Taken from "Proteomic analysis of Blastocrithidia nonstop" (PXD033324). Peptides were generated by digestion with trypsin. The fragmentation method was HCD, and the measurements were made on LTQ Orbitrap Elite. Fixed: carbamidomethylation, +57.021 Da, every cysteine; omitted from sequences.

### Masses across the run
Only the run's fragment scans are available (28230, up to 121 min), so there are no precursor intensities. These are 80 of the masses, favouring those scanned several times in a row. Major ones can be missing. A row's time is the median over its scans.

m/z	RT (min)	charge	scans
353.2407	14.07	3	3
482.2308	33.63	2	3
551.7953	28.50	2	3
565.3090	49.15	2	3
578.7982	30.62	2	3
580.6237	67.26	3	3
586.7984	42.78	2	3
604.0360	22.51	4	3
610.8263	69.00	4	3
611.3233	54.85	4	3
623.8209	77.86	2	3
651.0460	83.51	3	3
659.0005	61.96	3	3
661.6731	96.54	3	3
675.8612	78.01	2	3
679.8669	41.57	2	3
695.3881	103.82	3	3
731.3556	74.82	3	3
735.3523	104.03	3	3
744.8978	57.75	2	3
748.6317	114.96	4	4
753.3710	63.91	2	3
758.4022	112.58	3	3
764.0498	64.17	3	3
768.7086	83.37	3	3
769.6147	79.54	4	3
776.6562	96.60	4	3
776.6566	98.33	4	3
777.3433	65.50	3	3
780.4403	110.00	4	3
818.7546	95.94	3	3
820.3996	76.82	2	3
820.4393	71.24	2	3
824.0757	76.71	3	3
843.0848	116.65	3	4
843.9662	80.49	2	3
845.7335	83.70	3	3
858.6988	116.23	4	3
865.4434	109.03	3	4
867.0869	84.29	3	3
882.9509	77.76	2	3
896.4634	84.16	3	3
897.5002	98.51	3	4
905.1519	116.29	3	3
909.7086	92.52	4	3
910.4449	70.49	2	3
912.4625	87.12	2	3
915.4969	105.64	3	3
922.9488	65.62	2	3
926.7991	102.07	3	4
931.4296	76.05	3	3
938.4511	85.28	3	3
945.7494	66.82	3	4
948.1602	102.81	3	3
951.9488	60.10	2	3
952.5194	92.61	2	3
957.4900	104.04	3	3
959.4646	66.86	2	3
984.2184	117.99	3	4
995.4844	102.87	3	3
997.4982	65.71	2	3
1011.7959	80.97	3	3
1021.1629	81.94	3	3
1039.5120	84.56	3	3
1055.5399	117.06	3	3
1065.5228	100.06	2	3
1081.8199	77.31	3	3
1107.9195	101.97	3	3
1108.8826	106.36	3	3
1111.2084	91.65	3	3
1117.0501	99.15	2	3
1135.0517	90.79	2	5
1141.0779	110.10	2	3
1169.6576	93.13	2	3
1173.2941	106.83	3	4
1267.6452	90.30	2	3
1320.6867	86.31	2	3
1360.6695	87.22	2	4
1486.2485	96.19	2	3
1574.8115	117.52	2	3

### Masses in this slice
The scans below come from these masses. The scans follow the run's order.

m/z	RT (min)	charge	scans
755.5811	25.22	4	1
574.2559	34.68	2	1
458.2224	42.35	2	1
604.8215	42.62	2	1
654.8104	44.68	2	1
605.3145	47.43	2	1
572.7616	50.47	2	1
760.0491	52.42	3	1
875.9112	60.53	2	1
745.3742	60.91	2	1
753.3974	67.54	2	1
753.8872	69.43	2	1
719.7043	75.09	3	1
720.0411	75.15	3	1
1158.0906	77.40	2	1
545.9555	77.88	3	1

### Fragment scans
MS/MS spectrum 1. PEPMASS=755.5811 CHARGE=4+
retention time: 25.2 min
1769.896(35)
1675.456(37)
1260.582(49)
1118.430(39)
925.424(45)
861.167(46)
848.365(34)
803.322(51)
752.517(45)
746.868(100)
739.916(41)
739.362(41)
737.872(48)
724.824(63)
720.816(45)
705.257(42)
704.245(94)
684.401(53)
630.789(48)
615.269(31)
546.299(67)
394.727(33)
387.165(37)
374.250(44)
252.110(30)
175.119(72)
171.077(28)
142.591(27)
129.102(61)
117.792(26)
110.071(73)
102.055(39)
Likeliest peptide: no reliable match

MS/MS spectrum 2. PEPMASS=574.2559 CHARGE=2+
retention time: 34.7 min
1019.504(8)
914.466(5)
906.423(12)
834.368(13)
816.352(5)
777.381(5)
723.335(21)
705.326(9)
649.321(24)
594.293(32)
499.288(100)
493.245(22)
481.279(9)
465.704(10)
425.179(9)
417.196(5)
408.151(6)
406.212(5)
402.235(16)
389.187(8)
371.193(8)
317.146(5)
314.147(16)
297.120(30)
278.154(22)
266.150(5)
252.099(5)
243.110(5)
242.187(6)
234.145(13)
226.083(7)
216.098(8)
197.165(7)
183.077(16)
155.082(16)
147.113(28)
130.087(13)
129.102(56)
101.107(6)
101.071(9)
Likeliest peptide: [Gln->pyro-Glu]-QANQETSQMK [confident]
Fragment ions: y1 = 147.113, y2 = 278.154, y3 = 406.212, y4 = 493.245, y5 = 594.293, y6 = 723.335, b2 = 183.077, b3 = 297.120, b4 = 425.179, y1-H2O = 129.102, y1-NH3 = 130.087, y3-NH3 = 389.187, y6-H2O = 705.326, y7-NH3 = 834.368, y7-H2O^2 = 417.196, b4-NH3 = 408.151, a2 = 155.082, internal SQ = 216.098, internal NQ = 243.110, internal ANQ = 314.147, internal TSQ = 317.146, Q immonium = 101.071, K immonium = 101.107

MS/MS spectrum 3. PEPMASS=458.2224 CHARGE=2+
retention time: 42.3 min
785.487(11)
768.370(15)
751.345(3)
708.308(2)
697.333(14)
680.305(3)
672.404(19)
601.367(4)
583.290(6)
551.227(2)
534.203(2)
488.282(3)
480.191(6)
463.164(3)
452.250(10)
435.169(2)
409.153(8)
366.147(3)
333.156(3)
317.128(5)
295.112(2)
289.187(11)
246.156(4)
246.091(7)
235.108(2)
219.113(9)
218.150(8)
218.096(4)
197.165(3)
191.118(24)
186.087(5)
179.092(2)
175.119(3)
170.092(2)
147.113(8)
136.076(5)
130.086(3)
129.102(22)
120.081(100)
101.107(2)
Likeliest peptide: FANMYAAK [confident]
Fragment ions: y1 = 147.113, y2 = 218.150, y3 = 289.187, y4 = 452.250, y5 = 583.290, y6 = 697.333, y7 = 768.370, b2 = 219.113, b3 = 333.156, y1-H2O = 129.102, y1-NH3 = 130.086, y6-NH3 = 680.305, y7-NH3 = 751.345, a2 = 191.118, internal AN = 186.087, internal NM-CO = 218.096, internal YA = 235.108, internal NM = 246.091, internal MY = 295.112, internal ANM = 317.128, internal MYA = 366.147, internal NMY = 409.153, internal ANMY = 480.191, K immonium = 101.107, F immonium = 120.081, Y immonium = 136.076
Another precursor seems to contribute: KLALLEAR [z=2] - y1 = 175.119, y2 = 246.156, y4 = 488.282, y5 = 601.367, y6 = 672.404, y7 = 785.487

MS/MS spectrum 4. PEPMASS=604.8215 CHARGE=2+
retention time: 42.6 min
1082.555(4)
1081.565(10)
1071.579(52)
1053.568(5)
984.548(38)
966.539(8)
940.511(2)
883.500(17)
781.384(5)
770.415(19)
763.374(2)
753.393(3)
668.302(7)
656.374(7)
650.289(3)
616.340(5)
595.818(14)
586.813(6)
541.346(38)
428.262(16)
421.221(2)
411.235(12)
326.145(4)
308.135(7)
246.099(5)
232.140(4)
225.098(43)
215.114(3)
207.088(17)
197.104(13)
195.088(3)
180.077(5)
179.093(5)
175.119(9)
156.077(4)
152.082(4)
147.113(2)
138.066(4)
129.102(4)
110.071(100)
Likeliest peptide: HSTINDLPVGR [confident]
Fragment ions: y1 = 175.119, y2 = 232.140, y4 = 428.262, y5 = 541.346, y6 = 656.374, y7 = 770.415, y8 = 883.500, y9 = 984.548, y10 = 1071.579, b2 = 225.098, b3 = 326.145, b6 = 668.302, b7 = 781.384, y2-NH3 = 215.114, y4-NH3 = 411.235, y7-NH3 = 753.393, y9-H2O = 966.539, y10-H2O = 1053.568, b2-H2O = 207.088, b3-H2O = 308.135, b4-H2O = 421.221, b6-H2O = 650.289, b7-H2O = 763.374, a2 = 197.104, p-H2O^2 = 595.818, H immonium = 110.071

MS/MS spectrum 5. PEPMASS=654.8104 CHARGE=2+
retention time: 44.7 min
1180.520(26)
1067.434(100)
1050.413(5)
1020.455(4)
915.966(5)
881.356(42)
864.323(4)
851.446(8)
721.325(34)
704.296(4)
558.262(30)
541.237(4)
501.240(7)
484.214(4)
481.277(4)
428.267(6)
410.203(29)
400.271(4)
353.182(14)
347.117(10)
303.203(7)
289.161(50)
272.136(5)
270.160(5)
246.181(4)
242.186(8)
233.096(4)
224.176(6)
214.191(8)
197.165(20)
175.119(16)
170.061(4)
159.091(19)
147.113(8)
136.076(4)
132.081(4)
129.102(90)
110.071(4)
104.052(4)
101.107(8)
Likeliest peptide: KIWCYGPDNR [confident]
Fragment ions: y1 = 175.119, y2 = 289.161, y4 = 501.240, y5 = 558.262, y6 = 721.325, y7 = 881.356, y8 = 1067.434, y9 = 1180.520, b2 = 242.186, b3 = 428.267, b8 = 1020.455, y2-NH3 = 272.136, y4-NH3 = 484.214, y5-NH3 = 541.237, y6-NH3 = 704.296, y7-NH3 = 864.323, y8-NH3 = 1050.413, b2-H2O = 224.176, a1 = 101.107, a2 = 214.191, a3 = 400.271, internal WC = 347.117, Y immonium = 136.076, W immonium = 159.091

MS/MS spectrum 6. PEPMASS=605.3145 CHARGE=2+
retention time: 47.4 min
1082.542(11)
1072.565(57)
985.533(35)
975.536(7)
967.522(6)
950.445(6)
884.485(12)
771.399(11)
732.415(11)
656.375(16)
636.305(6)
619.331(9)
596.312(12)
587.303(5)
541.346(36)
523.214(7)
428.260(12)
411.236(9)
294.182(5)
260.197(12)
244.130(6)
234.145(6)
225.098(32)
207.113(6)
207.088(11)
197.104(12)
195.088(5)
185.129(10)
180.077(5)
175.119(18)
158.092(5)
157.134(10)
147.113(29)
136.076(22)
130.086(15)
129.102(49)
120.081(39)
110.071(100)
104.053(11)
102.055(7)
Compared with scan 4, this peptide measures about 0.99 Da heavier. The peaks in common include that scan's b2, y1, y4, y5 and y6. Shifted by that mass: scan 4's y7 to 771.399, y8 to 884.485, y9 to 985.533, y10 to 1072.565.
Likeliest peptide: HSTIN[Deamidated]DLPVGR [confident]
Fragment ions: y1 = 175.119, y4 = 428.260, y5 = 541.346, y6 = 656.375, y7 = 771.399, y8 = 884.485, y9 = 985.533, y10 = 1072.565, b2 = 225.098, y1-NH3 = 158.092, y4-NH3 = 411.236, y9-H2O = 967.522, b2-H2O = 207.088, a2 = 197.104, p-H2O^2 = 596.312, H immonium = 110.071

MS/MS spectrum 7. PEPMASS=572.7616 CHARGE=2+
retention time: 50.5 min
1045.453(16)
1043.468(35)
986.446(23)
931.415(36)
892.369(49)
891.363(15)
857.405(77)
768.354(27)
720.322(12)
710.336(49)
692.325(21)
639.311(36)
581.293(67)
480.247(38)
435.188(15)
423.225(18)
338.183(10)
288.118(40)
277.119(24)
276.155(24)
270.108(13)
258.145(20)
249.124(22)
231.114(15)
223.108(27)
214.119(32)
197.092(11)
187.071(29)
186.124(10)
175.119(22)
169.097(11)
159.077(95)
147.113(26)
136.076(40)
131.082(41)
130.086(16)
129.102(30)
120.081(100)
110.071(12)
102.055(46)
Likeliest peptide: TGEFETGFEK [confident]
Fragment ions: y1 = 147.113, y2 = 276.155, y3 = 423.225, y4 = 480.247, y5 = 581.293, y6 = 710.336, y7 = 857.405, y8 = 986.446, y9 = 1043.468, b2 = 159.077, b3 = 288.118, b4 = 435.188, y1-H2O = 129.102, y1-NH3 = 130.086, y2-H2O = 258.145, y6-H2O = 692.325, b3-H2O = 270.108, a2 = 131.082, internal GE = 187.071, internal EF-CO = 249.124, internal EF = 277.119, E immonium = 102.055, F immonium = 120.081

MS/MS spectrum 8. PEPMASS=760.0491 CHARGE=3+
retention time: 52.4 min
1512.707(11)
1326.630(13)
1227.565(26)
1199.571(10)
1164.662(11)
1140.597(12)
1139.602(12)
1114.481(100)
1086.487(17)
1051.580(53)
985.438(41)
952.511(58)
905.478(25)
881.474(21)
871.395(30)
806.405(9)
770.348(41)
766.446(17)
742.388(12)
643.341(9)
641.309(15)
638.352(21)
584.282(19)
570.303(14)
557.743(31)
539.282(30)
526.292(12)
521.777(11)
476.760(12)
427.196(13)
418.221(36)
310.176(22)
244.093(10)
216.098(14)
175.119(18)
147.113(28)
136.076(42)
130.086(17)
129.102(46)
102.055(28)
Likeliest peptide: RTYYGETNDIVAEKVSAAYK [confident]
Fragment ions: y1 = 147.113, y2 = 310.176, y5 = 539.282, y6 = 638.352, y7 = 766.446, b4 = 584.282, b5 = 641.309, b6 = 770.348, b7 = 871.395, b8 = 985.438, b13 = 1512.707, y1-H2O = 129.102, y1-NH3 = 130.086, b7-H2O^2 = 427.196, E immonium = 102.055, Y immonium = 136.076

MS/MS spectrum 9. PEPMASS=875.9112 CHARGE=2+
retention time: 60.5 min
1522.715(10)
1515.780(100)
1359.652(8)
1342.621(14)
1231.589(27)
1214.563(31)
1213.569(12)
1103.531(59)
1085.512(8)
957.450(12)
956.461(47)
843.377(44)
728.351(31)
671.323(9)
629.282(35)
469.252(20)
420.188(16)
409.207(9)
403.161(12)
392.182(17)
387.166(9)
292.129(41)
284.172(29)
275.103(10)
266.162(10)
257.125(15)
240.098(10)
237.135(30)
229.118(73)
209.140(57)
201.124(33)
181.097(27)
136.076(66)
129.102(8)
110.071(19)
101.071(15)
Likeliest peptide: VEYQQFLDVCGQHK [confident]
Fragment ions: y2 = 284.172, y4 = 469.252, y5 = 629.282, y6 = 728.351, y7 = 843.377, y8 = 956.461, y9 = 1103.531, y10 = 1231.589, y11 = 1359.652, y12 = 1522.715, b2 = 229.118, b3 = 392.182, y1-H2O = 129.102, y2-H2O = 266.162, y9-H2O = 1085.512, y10-H2O = 1213.569, y10-NH3 = 1214.563, y11-NH3 = 1342.621, y11-H2O^2 = 671.323, a2 = 201.124, internal QQ = 257.125, internal YQ = 292.129, internal YQQ = 420.188, Q immonium = 101.071, H immonium = 110.071, Y immonium = 136.076

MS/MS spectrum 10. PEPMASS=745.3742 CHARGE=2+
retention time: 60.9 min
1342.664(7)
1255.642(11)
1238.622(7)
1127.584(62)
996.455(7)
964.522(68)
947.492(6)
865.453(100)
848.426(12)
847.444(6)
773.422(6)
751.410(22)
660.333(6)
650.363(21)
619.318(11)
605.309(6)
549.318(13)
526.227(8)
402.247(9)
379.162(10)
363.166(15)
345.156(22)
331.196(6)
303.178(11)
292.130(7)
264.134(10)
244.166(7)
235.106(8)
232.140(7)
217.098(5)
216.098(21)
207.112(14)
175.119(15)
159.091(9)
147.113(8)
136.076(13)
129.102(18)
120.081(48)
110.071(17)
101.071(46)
Likeliest peptide: FSQYVNTTFVAGR [confident]
Fragment ions: y1 = 175.119, y2 = 232.140, y3 = 303.178, y4 = 402.247, y5 = 549.318, y6 = 650.363, y7 = 751.410, y8 = 865.453, y9 = 964.522, y10 = 1127.584, y11 = 1255.642, y12 = 1342.664, b2 = 235.106, b3 = 363.166, b4 = 526.227, y8-H2O = 847.444, y8-NH3 = 848.426, y9-NH3 = 947.492, y11-NH3 = 1238.622, y11-H2O^2 = 619.318, b2-H2O = 217.098, b3-H2O = 345.156, a2 = 207.112, internal SQ = 216.098, internal QY-CO = 264.134, internal QY = 292.130, internal SQY = 379.162, Q immonium = 101.071, F immonium = 120.081, Y immonium = 136.076

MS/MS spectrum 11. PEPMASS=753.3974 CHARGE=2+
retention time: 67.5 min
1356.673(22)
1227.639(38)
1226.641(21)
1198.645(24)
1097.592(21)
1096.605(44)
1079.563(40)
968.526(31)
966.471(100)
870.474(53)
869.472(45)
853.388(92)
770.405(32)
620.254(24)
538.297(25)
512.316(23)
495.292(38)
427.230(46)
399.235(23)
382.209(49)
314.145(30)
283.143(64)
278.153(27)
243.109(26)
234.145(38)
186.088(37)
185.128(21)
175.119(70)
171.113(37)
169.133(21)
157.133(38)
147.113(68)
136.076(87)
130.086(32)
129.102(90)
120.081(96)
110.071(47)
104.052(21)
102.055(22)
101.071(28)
Likeliest peptide: LGANAILGCSMAISK [fairly confident]
Fragment ions: y1 = 147.113, y2 = 234.145, y8 = 853.388, y9 = 966.471, y10 = 1079.563, b2 = 171.113, b5 = 427.230, y1-H2O = 129.102, y1-NH3 = 130.086, a5 = 399.235, internal GAN = 243.109, internal GANA = 314.145, M immonium = 104.052

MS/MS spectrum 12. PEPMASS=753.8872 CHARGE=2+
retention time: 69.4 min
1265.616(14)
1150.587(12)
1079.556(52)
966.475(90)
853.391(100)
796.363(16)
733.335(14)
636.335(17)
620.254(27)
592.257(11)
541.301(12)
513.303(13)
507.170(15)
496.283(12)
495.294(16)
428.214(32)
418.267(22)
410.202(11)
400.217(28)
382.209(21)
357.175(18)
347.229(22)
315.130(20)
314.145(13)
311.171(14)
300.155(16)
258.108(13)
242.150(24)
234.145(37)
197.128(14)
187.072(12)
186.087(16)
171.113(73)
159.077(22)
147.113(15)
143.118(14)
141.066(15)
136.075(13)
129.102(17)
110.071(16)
Against scan 11, this peptide measures about 0.98 Da heavier. The peaks in common include that scan's b2, y1, y2, y8, y9 and y10. Shifted by that mass: that scan's b5 to 428.214.
Likeliest peptide: LGAN[Deamidated]AILGCSMAISK [confident]
Fragment ions: y1 = 147.113, y2 = 234.145, y3 = 347.229, y4 = 418.267, y6 = 636.335, y7 = 796.363, y8 = 853.391, y9 = 966.475, y10 = 1079.556, y11 = 1150.587, y12 = 1265.616, b2 = 171.113, b3 = 242.150, b4 = 357.175, b5 = 428.214, b6 = 541.301, y1-H2O = 129.102, b5-H2O = 410.202, a2 = 143.118, a5 = 400.217, a6 = 513.303, internal AN[Deamidated]-CO = 159.077, internal AN[Deamidated] = 187.072, internal AN[Deamidated]A = 258.108, internal N[Deamidated]AI = 300.155, internal GAN[Deamidated]A = 315.130

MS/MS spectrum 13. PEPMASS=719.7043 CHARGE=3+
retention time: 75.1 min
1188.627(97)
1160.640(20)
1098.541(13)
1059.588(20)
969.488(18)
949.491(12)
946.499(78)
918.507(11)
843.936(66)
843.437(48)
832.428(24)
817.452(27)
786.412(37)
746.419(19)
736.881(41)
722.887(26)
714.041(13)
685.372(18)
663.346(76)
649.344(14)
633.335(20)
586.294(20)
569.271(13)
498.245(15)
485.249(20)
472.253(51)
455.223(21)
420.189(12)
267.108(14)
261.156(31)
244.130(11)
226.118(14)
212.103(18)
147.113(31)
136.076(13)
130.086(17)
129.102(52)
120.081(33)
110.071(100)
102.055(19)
Likeliest peptide: VREFTLAEIEHFVNPNNK [confident]
Fragment ions: y1 = 147.113, y2 = 261.156, y4 = 472.253, y5 = 586.294, y7 = 832.428, y8 = 969.488, y8^2 = 485.249, y9 = 1098.541, b5 = 633.335, b6 = 746.419, b7 = 817.452, b8 = 946.499, b9 = 1059.588, b10 = 1188.627, b11^2 = 663.346, b12^2 = 736.881, b13^2 = 786.412, b14^2 = 843.437, y1-H2O = 129.102, y1-NH3 = 130.086, y2-NH3 = 244.130, y4-NH3 = 455.223, y5-NH3 = 569.271, b2-NH3^2 = 120.081, a8 = 918.507, internal NP = 212.103, internal EH = 267.108, internal HFVN = 498.245, E immonium = 102.055, H immonium = 110.071, b14^2 isotope = 843.936

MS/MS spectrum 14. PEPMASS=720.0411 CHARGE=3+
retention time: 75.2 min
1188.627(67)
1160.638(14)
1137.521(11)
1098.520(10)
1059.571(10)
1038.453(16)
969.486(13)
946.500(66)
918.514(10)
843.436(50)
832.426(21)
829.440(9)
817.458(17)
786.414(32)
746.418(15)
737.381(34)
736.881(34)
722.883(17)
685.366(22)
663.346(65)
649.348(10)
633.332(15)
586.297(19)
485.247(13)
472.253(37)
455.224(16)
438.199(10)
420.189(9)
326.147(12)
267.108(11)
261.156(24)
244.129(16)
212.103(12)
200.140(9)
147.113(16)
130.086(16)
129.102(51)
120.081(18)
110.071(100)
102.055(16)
Likeliest peptide: VREFTLAEIEHFVNPNNK selected as M+1 [confident]
Fragment ions: y1 = 147.113, y2 = 261.156, y4 = 472.253, y5 = 586.297, y6 = 685.366, y7 = 832.426, y8 = 969.486, y8^2 = 485.247, y9 = 1098.520, b5 = 633.332, b6 = 746.418, b7 = 817.458, b8 = 946.500, b9 = 1059.571, b10 = 1188.627, b11^2 = 663.346, b12^2 = 736.881, b13^2 = 786.414, b14^2 = 843.436, y1-H2O = 129.102, y1-NH3 = 130.086, y2-NH3 = 244.129, y4-NH3 = 455.224, b2-NH3^2 = 120.081, a10 = 1160.638, internal NP = 212.103, internal EH = 267.108, internal NPN = 326.147, E immonium = 102.055, H immonium = 110.071, b12^2 isotope = 737.381

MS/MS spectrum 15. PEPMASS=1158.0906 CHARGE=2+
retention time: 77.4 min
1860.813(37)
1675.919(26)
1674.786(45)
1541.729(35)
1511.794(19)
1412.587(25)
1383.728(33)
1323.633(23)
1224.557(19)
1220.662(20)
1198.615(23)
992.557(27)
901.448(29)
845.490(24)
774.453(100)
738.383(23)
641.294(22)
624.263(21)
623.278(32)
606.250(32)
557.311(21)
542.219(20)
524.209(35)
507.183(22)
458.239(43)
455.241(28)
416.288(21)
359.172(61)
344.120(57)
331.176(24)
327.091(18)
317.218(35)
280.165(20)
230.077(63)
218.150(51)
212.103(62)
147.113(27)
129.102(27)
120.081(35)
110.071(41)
Likeliest peptide: NN[Deamidated]NPTVYKYEVFAPNFVVAK [leaning]; alternatively N[Deamidated]NNPTVYKYEVFAPNFVVAK [doubtful]
Fragment ions for the leading candidate: y1 = 147.113, y2 = 218.150, y3 = 317.218, y4 = 416.288, y7 = 774.453, y8 = 845.490, y9 = 992.557, y11 = 1220.662, y12 = 1383.728, b2 = 230.077, b3 = 344.120, b5 = 542.219, b6 = 641.294, b10 = 1224.557, b11 = 1323.633, b13 = 1541.729, y1-H2O = 129.102, b3-NH3 = 327.091, b5-H2O = 524.209, b6-H2O = 623.278, b6-NH3 = 624.263, internal NP = 212.103, internal PNF = 359.172, internal PNFV = 458.239, internal PNFVV = 557.311, F immonium = 120.081

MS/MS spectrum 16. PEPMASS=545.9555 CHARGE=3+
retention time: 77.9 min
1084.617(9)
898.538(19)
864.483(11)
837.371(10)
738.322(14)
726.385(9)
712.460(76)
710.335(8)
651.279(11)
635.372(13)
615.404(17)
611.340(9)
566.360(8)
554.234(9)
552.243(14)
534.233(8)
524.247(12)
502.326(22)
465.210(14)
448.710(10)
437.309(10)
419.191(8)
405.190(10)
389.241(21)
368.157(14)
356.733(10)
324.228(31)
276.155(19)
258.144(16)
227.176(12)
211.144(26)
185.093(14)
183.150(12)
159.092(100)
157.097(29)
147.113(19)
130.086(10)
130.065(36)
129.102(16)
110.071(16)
Likeliest peptide: SPTEHWWPLLLEK [confident]
Fragment ions: y1 = 147.113, y2 = 276.155, y3 = 389.241, y4 = 502.326, y5 = 615.404, y6 = 712.460, y6^2 = 356.733, y7 = 898.538, y8 = 1084.617, y9^2 = 611.340, y11^2 = 726.385, b2 = 185.093, b5 = 552.243, b6 = 738.322, y1-H2O = 129.102, y1-NH3 = 130.086, b5-H2O = 534.233, a2 = 157.097, a3 = 258.144, a5 = 524.247, internal PL-CO = 183.150, internal PL = 211.144, internal LL = 227.176, internal PLL = 324.228, internal TEH = 368.157, internal PLLL = 437.309, internal PTEH = 465.210, internal TEHW = 554.234, internal PTEHWW = 837.371, H immonium = 110.071, W immonium = 159.092

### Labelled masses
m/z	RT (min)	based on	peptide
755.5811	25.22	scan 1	not assigned
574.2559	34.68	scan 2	[Gln->pyro-Glu]-QANQETSQMK
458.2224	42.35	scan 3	FANMYAAK
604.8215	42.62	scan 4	HSTINDLPVGR
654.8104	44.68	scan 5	KIWCYGPDNR
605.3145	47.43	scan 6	HSTIN[Deamidated]DLPVGR
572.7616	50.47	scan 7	TGEFETGFEK
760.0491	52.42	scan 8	RTYYGETNDIVAEKVSAAYK
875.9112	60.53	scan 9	VEYQQFLDVCGQHK
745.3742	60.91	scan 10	FSQYVNTTFVAGR
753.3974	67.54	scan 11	LGANAILGCSMAISK
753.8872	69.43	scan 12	LGAN[Deamidated]AILGCSMAISK
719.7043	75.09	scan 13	VREFTLAEIEHFVNPNNK
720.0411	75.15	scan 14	VREFTLAEIEHFVNPNNK selected as M+1
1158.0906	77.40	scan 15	NN[Deamidated]NPTVYKYEVFAPNFVVAK (site uncertain)
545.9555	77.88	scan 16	SPTEHWWPLLLEK